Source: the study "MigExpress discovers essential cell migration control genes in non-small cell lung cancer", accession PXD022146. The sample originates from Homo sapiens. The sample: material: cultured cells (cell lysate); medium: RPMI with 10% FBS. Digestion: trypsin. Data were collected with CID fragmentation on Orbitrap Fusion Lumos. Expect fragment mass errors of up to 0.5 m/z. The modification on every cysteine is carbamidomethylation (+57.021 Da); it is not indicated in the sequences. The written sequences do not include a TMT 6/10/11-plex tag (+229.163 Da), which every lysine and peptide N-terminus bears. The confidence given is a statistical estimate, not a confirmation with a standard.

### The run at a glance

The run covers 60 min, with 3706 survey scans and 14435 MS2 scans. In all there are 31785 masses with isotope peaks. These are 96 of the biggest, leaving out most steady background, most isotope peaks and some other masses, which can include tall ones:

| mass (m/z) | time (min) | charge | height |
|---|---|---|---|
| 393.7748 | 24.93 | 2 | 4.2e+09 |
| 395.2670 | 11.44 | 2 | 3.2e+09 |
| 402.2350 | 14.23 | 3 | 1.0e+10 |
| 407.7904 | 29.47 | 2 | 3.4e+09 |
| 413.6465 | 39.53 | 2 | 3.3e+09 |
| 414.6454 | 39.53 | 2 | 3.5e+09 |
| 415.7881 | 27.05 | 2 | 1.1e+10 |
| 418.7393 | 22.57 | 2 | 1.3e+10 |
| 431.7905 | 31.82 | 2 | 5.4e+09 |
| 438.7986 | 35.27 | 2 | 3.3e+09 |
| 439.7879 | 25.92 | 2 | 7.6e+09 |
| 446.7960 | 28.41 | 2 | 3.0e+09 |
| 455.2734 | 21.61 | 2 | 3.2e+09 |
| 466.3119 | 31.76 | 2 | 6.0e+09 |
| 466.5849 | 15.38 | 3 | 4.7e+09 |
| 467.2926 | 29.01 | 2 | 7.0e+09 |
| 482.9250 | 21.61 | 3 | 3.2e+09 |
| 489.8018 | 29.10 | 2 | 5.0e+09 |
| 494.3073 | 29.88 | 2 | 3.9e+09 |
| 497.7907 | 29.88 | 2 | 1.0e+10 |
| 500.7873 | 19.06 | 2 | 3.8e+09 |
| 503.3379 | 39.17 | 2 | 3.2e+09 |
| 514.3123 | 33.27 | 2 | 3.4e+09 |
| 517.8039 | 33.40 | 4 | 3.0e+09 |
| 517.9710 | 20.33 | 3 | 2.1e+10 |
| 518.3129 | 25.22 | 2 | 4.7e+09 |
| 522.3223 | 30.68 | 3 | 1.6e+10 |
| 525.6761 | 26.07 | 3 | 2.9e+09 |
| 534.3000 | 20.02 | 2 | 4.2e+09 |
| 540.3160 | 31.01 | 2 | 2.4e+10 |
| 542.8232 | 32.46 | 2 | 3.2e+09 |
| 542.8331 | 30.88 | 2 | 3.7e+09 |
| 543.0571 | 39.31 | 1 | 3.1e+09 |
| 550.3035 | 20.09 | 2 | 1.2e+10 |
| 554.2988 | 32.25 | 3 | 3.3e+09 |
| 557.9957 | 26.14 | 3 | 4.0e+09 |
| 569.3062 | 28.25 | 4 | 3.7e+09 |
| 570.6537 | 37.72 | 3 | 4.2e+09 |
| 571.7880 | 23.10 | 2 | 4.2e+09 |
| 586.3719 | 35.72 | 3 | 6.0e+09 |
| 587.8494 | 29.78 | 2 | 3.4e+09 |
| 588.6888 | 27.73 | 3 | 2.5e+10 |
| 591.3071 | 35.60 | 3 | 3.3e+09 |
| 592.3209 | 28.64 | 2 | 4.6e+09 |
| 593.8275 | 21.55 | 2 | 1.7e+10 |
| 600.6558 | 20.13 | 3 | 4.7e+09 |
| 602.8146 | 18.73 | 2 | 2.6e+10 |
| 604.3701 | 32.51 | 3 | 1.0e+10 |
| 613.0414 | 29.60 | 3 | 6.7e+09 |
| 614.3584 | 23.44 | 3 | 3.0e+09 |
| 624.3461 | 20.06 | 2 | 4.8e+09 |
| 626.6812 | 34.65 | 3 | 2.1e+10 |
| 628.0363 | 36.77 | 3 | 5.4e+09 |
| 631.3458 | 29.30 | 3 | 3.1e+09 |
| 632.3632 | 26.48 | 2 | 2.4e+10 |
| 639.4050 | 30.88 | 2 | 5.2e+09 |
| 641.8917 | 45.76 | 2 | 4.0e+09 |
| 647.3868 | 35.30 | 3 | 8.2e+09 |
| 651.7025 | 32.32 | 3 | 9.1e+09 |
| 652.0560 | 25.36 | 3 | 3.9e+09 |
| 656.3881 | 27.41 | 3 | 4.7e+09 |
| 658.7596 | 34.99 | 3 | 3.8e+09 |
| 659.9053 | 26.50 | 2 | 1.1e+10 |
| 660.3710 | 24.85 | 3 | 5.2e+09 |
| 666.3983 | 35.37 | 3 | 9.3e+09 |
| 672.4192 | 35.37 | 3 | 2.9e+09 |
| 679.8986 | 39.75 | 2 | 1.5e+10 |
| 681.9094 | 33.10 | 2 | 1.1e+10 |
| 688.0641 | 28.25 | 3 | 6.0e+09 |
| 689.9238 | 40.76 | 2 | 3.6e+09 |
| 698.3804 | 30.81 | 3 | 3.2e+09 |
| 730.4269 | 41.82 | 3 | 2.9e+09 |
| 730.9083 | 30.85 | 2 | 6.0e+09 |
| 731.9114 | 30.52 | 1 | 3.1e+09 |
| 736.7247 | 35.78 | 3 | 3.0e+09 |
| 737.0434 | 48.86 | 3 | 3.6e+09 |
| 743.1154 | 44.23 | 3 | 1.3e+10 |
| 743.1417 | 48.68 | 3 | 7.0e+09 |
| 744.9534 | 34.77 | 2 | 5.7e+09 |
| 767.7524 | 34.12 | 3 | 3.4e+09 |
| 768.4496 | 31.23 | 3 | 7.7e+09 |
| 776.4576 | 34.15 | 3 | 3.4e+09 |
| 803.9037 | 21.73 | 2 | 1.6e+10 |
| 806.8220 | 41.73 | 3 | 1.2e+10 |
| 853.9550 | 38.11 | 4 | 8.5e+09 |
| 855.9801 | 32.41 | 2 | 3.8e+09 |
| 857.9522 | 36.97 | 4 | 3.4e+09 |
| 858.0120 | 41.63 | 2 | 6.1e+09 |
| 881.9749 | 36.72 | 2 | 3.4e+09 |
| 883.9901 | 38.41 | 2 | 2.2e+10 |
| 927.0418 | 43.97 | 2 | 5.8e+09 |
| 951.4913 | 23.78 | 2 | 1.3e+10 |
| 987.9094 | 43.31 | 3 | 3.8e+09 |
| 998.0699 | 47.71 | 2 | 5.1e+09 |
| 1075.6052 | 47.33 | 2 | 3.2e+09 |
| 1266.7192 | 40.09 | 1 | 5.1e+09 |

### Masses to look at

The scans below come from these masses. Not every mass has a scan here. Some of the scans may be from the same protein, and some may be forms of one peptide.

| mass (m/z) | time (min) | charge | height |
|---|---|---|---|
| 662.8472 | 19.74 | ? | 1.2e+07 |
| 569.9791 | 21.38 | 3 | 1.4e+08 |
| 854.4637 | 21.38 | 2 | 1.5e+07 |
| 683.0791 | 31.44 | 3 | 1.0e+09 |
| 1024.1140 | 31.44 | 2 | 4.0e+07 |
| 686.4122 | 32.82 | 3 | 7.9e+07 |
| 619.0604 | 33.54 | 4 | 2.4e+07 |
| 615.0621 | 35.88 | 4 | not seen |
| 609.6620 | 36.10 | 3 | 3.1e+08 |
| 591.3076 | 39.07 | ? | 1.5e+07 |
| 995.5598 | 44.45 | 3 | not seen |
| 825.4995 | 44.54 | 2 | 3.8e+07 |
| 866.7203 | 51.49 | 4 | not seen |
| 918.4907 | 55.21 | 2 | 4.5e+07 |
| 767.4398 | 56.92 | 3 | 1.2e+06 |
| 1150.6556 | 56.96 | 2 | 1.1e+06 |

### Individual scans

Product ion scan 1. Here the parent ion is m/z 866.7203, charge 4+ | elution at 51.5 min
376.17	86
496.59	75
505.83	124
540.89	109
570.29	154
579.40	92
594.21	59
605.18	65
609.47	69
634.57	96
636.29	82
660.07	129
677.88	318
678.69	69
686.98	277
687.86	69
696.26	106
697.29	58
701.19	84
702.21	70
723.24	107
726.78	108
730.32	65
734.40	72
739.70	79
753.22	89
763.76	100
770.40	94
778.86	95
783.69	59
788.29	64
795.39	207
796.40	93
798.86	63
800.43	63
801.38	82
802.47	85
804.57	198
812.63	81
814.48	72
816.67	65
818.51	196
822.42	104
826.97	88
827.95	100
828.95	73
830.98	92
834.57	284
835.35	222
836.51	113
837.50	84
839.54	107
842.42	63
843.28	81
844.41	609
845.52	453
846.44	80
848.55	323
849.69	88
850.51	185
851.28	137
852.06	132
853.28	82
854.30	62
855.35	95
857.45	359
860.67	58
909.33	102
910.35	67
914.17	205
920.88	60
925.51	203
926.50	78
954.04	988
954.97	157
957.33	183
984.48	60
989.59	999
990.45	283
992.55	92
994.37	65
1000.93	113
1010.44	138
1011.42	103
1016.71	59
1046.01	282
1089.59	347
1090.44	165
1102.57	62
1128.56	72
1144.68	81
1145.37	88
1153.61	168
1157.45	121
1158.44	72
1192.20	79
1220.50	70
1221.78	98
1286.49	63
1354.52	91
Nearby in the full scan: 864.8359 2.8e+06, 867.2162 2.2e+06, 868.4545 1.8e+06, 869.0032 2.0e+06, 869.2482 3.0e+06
Best candidate: VGFYVNTFQSIAGLEENFHKEMSK at M+1 99%
Matched peaks:
989.59 → y13++
954.04 → y12++
1089.59 → y15++
795.39 → b5
925.51 → y11++
804.57 → y9++
1153.61 → y16++
1010.44 → b7
1157.45 → b8
540.89 → y5++
723.24 → y4
696.26 → b4
1011.42 → b7 M+1
909.33 → b6
778.86 → b12++
796.40 → b5 M+1
992.55 → b7-H2O
376.17 → y1
1192.20 → b19++
1158.44 → b8 M+1
609.47 → y6++
910.35 → b6 M+1
594.21 → y3
697.29 → b4 M+1

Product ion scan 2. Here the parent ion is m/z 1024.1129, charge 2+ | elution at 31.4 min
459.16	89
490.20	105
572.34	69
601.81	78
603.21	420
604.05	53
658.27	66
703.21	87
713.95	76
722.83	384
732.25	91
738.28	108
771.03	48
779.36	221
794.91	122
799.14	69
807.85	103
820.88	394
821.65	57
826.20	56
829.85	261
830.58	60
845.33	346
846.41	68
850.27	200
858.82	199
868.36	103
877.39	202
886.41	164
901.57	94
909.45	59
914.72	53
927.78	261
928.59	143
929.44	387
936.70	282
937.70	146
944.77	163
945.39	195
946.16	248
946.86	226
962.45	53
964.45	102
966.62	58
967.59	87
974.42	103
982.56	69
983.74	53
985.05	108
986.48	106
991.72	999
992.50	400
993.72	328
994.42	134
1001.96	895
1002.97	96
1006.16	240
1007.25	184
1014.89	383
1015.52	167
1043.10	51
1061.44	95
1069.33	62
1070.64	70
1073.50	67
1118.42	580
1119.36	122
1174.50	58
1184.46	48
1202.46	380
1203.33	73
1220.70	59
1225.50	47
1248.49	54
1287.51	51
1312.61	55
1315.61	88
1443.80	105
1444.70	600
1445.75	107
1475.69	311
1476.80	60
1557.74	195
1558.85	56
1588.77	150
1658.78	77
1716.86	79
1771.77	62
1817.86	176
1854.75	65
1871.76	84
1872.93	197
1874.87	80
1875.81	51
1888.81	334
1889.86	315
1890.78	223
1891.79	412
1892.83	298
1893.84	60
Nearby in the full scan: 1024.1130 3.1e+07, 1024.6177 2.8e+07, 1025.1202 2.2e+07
Best candidate: TQLKGSELEITLTR 99%
Matched peaks:
1444.70 → b9
1118.42 → y10
603.21 → y5
929.44 → b4
722.83 → b9++
1014.89 → p-H2O++
1202.46 → b7
845.33 → y7
1475.69 → y11
829.85 → b11++
779.36 → b10++
858.82 → y13++
1872.93 → b13
1557.74 → b10
886.41 → b12++
1588.77 → y12
1119.36 → y10 M+1
794.91 → y12++
738.28 → y11++
1445.75 → b9 M+1
986.48 → b5
490.20 → y4
974.42 → y8
1061.44 → y9
732.25 → y6
459.16 → b2
1315.61 → b8
1716.86 → y13
1658.78 → b11
1203.33 → b7 M+1
572.34 → b3
846.41 → y7 M+1
1073.50 → b6
658.27 → b8++
1771.77 → b12
1476.80 → y11 M+1
1174.50 → a7
1558.85 → b10 M+1
604.05 → y5 M+1
1184.46 → b7-H2O

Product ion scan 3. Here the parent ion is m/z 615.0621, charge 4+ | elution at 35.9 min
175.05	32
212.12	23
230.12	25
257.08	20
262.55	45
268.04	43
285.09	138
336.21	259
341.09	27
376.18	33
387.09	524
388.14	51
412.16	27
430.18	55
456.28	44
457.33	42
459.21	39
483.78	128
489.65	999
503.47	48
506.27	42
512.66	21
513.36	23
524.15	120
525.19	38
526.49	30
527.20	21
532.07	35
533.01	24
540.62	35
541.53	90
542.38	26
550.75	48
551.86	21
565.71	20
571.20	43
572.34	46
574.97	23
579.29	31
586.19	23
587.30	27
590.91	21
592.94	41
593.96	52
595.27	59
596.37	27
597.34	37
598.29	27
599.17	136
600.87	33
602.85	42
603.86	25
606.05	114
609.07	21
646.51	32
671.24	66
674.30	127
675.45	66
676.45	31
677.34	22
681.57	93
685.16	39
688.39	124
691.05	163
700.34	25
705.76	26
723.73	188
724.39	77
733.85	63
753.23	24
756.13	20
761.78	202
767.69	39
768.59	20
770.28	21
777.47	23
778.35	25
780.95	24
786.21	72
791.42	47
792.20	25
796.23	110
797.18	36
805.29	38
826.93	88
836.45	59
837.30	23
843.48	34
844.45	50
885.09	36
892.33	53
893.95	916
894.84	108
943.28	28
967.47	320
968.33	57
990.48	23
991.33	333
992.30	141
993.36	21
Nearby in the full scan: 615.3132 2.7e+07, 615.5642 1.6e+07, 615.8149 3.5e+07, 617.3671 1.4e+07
Best candidate: LSPFMADIRDAPQDFHPDR 99%
Matched peaks:
489.65 → y12+++
893.95 → b14++
387.09 → y3
991.33 → b7
967.47 → b15++
336.21 → y5++
761.78 → b18+++
723.73 → b11++
691.05 → b16+++
992.30 → b7 M+1
599.17 → y10++
674.30 → b4
688.39 → b10++
524.15 → y4
541.53 → y9++
826.93 → y14++
786.21 → y6
675.45 → b4 M+1
671.24 → y5
430.18 → b2
892.33 → y15++
388.14 → y3 M+1
525.19 → y4 M+1
805.29 → b5
175.05 → y1
412.16 → b2-H2O
527.20 → b3

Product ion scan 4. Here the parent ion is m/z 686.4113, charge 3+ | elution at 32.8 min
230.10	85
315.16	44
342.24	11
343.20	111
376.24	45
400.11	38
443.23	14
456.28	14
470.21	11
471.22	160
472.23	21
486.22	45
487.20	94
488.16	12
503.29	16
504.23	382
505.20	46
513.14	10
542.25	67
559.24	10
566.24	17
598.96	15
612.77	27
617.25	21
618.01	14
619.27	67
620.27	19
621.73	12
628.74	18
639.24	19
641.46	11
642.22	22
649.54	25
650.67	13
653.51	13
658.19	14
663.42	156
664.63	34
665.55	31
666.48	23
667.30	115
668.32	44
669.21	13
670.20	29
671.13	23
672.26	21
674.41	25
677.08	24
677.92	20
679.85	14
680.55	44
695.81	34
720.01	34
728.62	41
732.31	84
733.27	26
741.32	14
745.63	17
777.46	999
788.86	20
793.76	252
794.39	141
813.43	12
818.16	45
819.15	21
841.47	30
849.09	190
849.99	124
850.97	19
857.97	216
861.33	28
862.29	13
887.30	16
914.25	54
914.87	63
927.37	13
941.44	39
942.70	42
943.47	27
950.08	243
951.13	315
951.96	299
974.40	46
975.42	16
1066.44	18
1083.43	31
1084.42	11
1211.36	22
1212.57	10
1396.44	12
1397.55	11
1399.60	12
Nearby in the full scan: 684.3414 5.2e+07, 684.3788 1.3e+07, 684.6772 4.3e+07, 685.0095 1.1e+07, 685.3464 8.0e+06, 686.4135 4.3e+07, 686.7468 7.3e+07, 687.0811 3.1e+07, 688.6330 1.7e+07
Best candidate: IQPVPYRLELDQK 99%
Matched peaks:
777.46 → b11++
504.23 → y2
793.76 → y11++
857.97 → y12++
849.09 → y12-H2O++
471.22 → b2
663.42 → b9++
667.30 → b4
343.20 → b1
487.20 → y2-NH3
732.31 → y4
542.25 → b7++
619.27 → y3
974.40 → y6
505.20 → y2 M+1
486.22 → y2-H2O
376.24 → y1
315.16 → a1
668.32 → b4 M+1
720.01 → b10++
695.81 → y9++
1083.43 → b7
841.47 → b12++
861.33 → y5
733.27 → y4 M+1
472.23 → b2 M+1
620.27 → y3 M+1
975.42 → y6 M+1
862.29 → y5 M+1
488.16 → y2-NH3 M+1
1084.42 → b7 M+1

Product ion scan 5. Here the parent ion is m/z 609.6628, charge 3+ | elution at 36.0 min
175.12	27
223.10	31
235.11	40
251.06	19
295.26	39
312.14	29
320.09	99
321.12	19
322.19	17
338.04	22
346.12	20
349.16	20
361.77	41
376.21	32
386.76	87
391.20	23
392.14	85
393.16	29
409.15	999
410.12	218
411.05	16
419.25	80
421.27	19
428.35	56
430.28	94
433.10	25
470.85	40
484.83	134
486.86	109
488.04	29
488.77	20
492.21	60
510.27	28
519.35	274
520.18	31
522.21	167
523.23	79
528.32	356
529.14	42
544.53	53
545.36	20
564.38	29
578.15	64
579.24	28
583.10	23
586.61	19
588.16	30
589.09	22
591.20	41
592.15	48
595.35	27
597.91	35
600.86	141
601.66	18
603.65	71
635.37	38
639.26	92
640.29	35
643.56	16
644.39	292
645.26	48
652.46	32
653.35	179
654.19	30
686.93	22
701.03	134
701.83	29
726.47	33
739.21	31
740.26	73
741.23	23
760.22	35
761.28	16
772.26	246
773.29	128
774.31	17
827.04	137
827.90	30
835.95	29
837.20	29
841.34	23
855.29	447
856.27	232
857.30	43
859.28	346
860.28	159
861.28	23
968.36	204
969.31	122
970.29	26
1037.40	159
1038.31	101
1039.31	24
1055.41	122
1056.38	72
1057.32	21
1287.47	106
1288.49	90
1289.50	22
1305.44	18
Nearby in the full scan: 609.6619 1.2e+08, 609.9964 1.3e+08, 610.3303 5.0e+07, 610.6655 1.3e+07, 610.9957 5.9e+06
Best candidate: YVFTDISYSIPHR 99%
Matched peaks:
409.15 → y3
855.29 → b5
528.32 → b7++
859.28 → y7
644.39 → b9-H2O++
519.35 → b7-H2O++
772.26 → y6
856.27 → b5 M+1
410.12 → y3 M+1
968.36 → b6
653.35 → b9++
522.21 → y4
860.28 → y7 M+1
1037.40 → b7-H2O
600.86 → b8-H2O++
827.04 → b12++
701.03 → b10-H2O++
484.83 → b6++
773.29 → y6 M+1
969.31 → b6 M+1
1055.41 → b7
486.86 → y8++
1287.47 → b9-H2O
1038.31 → b7-H2O M+1
320.09 → b3++
430.28 → y7++
639.26 → b3
1288.49 → b9-H2O M+1
386.76 → y6++
392.14 → y3-NH3
740.26 → b4
1056.38 → b7 M+1
492.21 → b2
592.15 → y5-NH3
591.20 → y5-H2O
640.29 → b3 M+1
312.14 → y2
175.12 → y1
841.34 → y7-H2O
741.23 → b4 M+1
1305.44 → b9

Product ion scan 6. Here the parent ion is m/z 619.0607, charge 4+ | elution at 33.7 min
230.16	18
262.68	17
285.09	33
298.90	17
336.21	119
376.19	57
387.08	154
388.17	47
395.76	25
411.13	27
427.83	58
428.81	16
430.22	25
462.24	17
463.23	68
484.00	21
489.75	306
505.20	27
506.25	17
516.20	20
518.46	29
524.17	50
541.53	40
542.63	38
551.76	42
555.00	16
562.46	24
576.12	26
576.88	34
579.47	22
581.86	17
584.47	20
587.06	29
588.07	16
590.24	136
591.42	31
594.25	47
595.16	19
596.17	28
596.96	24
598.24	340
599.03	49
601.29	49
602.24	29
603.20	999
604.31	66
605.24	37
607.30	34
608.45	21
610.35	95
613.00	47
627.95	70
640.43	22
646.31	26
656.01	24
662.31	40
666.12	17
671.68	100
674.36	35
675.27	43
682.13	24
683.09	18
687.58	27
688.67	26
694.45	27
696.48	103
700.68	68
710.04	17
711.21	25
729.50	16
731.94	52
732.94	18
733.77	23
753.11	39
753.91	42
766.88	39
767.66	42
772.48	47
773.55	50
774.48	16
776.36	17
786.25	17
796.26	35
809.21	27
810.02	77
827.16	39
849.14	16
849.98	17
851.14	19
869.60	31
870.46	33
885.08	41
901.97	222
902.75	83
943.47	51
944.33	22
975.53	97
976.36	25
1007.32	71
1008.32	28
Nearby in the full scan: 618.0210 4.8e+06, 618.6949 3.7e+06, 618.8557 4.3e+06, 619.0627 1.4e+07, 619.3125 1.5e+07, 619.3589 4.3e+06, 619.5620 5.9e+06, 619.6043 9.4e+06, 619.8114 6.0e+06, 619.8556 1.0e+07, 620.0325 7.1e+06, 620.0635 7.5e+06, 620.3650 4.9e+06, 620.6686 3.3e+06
Against scan 3, this peptide measures about 15.99 Da heavier. Shared peaks include that scan's b2, b4, y3, y4, y5++ and y12+++. Moved by the same mass, divided by the ion's charge: that scan's b14++ to 901.97, b15++ to 975.53.
Best candidate: LSPFM[Oxidation]ADIRDAPQDFHPDR 99%
Matched peaks:
489.75 → y12+++
901.97 → b14++
387.08 → y3
590.24 → y10-H2O++
336.21 → y5++
696.48 → b10++ or b16+++
975.53 → b15++
524.17 → y4
388.17 → y3 M+1
674.36 → b4
430.22 → b2

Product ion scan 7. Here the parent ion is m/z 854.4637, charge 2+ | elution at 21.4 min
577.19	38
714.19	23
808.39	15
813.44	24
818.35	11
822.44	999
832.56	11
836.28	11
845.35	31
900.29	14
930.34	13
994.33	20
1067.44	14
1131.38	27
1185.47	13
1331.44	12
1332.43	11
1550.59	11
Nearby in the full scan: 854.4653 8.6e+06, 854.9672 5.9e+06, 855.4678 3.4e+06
Best candidate: FAEHGETLAM[Oxidation]K 90%
Matched peaks:
845.35 → p-H2O++
1131.38 → y8
714.19 → b4
900.29 → b6
1185.47 → b9

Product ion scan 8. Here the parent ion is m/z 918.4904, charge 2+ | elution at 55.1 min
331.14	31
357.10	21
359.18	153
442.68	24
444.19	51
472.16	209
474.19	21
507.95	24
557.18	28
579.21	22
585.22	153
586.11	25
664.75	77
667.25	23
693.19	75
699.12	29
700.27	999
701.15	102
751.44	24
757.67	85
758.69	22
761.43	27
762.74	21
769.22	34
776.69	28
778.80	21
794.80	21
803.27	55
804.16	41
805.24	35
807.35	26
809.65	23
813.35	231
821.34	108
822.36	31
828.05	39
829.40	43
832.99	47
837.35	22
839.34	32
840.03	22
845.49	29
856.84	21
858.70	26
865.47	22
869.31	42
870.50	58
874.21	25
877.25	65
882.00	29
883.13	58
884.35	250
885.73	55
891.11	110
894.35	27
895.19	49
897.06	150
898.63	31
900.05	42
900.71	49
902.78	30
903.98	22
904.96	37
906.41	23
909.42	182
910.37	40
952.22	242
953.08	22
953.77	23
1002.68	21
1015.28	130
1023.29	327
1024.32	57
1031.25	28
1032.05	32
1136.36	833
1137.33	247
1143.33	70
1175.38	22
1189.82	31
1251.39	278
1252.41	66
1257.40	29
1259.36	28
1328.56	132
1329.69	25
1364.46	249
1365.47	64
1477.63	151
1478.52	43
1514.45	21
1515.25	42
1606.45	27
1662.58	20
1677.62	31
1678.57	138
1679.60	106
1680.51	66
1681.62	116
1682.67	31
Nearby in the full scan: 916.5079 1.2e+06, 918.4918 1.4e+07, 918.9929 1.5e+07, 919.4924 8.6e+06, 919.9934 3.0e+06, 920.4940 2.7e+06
Best candidate: ELLDLAMQNAWFR 99%
Matched peaks:
700.27 → b4
1136.36 → y9
1023.29 → y8
1251.39 → y10
884.35 → b6
1364.46 → y11
1137.33 → y9 M+1
952.22 → y7
813.35 → b5
472.16 → b2
909.42 → p-H2O++
585.22 → b3
359.18 → b1
1477.63 → y12
1328.56 → b10
1015.28 → b7
821.34 → y6
701.15 → b4 M+1
693.19 → y5
1252.41 → y10 M+1
1365.47 → y11 M+1
1024.32 → y8 M+1
803.27 → y6-H2O
444.19 → a2
1478.52 → y12 M+1
331.14 → a1
822.36 → y6 M+1
557.18 → a3
586.11 → b3 M+1
1329.69 → b10 M+1
953.08 → y7 M+1
579.21 → y4

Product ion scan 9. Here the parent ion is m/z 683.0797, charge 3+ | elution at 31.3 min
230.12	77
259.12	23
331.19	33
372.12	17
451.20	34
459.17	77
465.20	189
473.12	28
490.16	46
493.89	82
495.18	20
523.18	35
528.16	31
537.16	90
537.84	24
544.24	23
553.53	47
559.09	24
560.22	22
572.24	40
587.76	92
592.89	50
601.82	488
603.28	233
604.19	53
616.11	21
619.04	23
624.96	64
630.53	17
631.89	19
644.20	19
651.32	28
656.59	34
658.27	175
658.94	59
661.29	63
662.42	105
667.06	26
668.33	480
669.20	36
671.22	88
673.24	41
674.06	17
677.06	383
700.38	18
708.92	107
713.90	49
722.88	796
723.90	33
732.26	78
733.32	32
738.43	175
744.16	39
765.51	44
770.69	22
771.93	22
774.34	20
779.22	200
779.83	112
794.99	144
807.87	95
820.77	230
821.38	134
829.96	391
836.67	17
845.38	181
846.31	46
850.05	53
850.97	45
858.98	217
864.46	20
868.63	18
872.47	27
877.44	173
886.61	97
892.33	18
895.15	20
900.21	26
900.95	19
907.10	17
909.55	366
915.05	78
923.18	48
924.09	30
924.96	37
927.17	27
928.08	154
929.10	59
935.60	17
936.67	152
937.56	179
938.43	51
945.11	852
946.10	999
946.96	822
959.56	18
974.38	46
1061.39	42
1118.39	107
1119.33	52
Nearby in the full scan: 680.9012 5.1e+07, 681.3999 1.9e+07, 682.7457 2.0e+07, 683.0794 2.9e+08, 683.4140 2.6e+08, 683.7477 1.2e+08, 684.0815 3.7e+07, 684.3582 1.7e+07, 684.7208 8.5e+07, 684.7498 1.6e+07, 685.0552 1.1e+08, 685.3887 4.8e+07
Same neutral mass as scan 2, in a different charge state and at about the same time. Shared peaks include that scan's b12++, y4, y5, y7, y10, y11++, y12++ and y13++.
Best candidate: TQLKGSELEITLTR 99%
Matched peaks:
722.88 → b9++
601.82 → b7++
829.96 → b11++
677.06 → p-H2O+++
603.28 → y5
858.98 → y13++
465.20 → b4++
845.38 → y7
738.43 → y11++
658.27 → b8++
877.44 → b12-H2O++
928.08 → b13-H2O++
794.99 → y12++
821.38 → b11-H2O++ or b11-NH3++
779.83 → b10++
1118.39 → y10
886.61 → b12++
493.89 → b5++
459.17 → b2
604.19 → y5 M+1
1119.33 → y10 M+1
490.16 → y4
846.31 → y7 M+1
572.24 → b3
331.19 → b1

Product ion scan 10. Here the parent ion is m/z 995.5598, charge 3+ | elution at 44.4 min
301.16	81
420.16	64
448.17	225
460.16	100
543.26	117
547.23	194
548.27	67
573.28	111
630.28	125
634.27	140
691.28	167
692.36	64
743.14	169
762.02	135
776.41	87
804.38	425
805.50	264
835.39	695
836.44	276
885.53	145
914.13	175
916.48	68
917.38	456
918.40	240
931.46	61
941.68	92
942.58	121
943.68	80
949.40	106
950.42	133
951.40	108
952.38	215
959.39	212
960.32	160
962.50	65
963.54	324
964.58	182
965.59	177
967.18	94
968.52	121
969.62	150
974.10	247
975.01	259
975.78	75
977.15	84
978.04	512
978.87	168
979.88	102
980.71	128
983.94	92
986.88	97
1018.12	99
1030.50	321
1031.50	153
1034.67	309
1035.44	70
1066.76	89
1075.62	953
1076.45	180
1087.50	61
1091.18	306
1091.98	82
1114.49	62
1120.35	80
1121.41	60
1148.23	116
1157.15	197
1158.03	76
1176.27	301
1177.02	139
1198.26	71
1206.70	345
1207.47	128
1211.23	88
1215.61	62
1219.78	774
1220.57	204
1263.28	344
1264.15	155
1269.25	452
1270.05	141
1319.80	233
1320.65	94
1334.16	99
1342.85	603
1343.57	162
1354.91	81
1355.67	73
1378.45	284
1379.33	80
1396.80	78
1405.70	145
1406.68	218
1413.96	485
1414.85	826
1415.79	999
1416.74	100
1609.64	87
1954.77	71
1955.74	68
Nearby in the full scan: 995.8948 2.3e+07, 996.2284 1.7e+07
Best candidate: AFVSGLLIGQCSSQKDYVILATR 99%
Matched peaks:
1075.62 → b16++
1219.78 → y20++
835.39 → y7
1342.85 → y22++
978.04 → y15++
917.38 → b7
1269.25 → y21++
804.38 → b6
1206.70 → b18++
1263.28 → b19++
1030.50 → b8
1034.67 → y16++
1091.18 → y17++
1176.27 → y19++
836.44 → y7 M+1
918.40 → b7 M+1
1319.80 → b20++
448.17 → b2
1157.15 → b17++
547.23 → b3
691.28 → b5
1031.50 → b8 M+1
1405.70 → b22++
885.53 → y13++
634.27 → b4
762.02 → y11++
950.42 → y8
573.28 → y5
949.40 → y14++
460.16 → y4
1018.12 → b15++
1609.64 → y12
776.41 → a6
301.16 → b1
1396.80 → b22-H2O++
1954.77 → y15
1955.74 → y15 M+1
548.27 → b3 M+1
692.36 → b5 M+1
420.16 → a2
1215.61 → b10
1087.50 → b9

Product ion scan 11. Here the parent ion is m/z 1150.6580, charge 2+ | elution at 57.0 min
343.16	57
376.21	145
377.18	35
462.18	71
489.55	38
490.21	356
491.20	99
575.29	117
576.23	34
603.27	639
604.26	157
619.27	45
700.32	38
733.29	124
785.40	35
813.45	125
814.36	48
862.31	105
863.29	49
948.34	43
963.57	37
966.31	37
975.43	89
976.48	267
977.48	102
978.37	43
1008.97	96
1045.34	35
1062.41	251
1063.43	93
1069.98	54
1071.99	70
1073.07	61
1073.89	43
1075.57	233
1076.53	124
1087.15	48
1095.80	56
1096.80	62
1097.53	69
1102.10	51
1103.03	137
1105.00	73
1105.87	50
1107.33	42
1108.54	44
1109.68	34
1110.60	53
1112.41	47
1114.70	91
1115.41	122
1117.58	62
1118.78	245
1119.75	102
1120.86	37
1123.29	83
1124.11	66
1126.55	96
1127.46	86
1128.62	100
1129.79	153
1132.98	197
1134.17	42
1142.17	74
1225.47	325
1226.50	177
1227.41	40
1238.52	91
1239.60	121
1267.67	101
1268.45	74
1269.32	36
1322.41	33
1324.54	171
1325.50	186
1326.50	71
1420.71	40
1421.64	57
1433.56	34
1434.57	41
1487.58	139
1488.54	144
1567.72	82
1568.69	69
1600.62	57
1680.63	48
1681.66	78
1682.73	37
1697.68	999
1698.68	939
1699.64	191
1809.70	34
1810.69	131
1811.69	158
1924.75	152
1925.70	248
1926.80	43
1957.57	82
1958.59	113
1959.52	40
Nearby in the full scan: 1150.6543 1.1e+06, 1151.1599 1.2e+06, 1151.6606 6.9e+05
Best candidate: LFLPLYVYSLENQDK 99%
Matched peaks:
1697.68 → y12
1698.68 → y12 M+1
603.27 → b3
490.21 → b2
1225.47 → y8
976.48 → b6
1062.41 → y7
1075.57 → b7
1325.50 → b9
1226.50 → y8 M+1
1324.54 → y9
1811.69 → y13 M+1
604.26 → b3 M+1
1924.75 → b14
376.21 → y1
1488.54 → y10 M+1
1487.58 → y10
1810.69 → y13
813.45 → b5
1076.53 → b7 M+1
733.29 → y4
575.29 → a3
862.31 → y5
977.48 → b6 M+1
491.20 → y2
1063.43 → y7 M+1
1238.52 → b8
975.43 → y6
1567.72 → b11
1681.66 → b12
1326.50 → b9 M+1
462.18 → a2
1568.69 → b11 M+1
1421.64 → b10-NH3
1600.62 → y11
343.16 → b1
863.29 → y5 M+1
814.36 → b5 M+1
1680.63 → y12-NH3
619.27 → y3
1420.71 → b10-H2O
700.32 → b4
1682.73 → b12 M+1
1045.34 → y7-NH3
377.18 → y1 M+1
785.40 → a5

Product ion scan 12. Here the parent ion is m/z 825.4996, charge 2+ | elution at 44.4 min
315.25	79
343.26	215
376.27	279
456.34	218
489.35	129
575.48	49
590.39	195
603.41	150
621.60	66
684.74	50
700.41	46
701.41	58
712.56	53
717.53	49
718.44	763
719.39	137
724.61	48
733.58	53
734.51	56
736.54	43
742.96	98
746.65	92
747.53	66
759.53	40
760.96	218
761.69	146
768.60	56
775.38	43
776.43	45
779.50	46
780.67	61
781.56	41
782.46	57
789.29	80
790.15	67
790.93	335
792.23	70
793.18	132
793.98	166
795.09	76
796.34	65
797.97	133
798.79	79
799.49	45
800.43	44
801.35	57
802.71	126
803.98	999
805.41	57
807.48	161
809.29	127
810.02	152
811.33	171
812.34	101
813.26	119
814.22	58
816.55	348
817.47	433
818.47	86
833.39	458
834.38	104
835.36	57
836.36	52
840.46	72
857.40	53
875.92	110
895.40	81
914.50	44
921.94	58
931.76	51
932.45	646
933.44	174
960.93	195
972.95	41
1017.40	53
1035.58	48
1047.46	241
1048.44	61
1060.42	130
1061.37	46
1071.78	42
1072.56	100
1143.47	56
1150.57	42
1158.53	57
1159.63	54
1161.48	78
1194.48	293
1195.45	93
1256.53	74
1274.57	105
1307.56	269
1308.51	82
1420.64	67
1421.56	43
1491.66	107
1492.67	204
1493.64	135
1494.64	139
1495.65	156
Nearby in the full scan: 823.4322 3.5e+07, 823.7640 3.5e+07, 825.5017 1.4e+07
Best candidate: MKDVDNLK 99%
Matched peaks:
718.44 → y4 or b2
932.45 → y6
833.39 → b3
817.47 → y5
816.55 → p-H2O++
376.27 → y1
1047.46 → b5
933.44 → y6 M+1
603.41 → y3
489.35 → y2
1274.57 → b7
834.38 → b3 M+1
818.47 → y5 M+1
1161.48 → b6
1048.44 → b5 M+1
805.41 → a3
799.49 → y5-H2O

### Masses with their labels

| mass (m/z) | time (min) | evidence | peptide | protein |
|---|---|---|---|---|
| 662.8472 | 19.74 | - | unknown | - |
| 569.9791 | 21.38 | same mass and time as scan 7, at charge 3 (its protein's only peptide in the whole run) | FAEHGETLAM[Oxidation]K | NAA15 (or a close relative) (rests on one peptide) |
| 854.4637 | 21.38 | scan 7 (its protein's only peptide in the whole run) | FAEHGETLAM[Oxidation]K | NAA15 (or a close relative) (rests on one peptide) |
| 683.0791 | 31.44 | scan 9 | TQLKGSELEITLTR | IARS1 |
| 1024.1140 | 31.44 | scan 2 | TQLKGSELEITLTR | IARS1 |
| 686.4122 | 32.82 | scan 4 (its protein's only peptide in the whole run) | IQPVPYRLELDQK | RCC1L (rests on one peptide) |
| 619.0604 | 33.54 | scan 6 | LSPFM[Oxidation]ADIRDAPQDFHPDR | FLNA |
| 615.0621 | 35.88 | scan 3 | LSPFMADIRDAPQDFHPDR | FLNA |
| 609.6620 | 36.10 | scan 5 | YVFTDISYSIPHR | MRPS22 |
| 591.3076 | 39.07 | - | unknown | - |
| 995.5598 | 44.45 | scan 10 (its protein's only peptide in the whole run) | AFVSGLLIGQCSSQKDYVILATR | ODR4 (rests on one peptide) |
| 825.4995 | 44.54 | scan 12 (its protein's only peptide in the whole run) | MKDVDNLK | UBXN2A (rests on one peptide) |
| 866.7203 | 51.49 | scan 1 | VGFYVNTFQSIAGLEENFHKEMSK at M+1 | BIN1 (or a close relative) |
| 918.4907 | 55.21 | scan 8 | ELLDLAMQNAWFR | DDX42 |
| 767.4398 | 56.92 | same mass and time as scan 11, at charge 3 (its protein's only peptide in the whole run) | LFLPLYVYSLENQDK | CLEC16A (rests on one peptide) |
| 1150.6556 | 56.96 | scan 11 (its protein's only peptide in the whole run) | LFLPLYVYSLENQDK | CLEC16A (rests on one peptide) |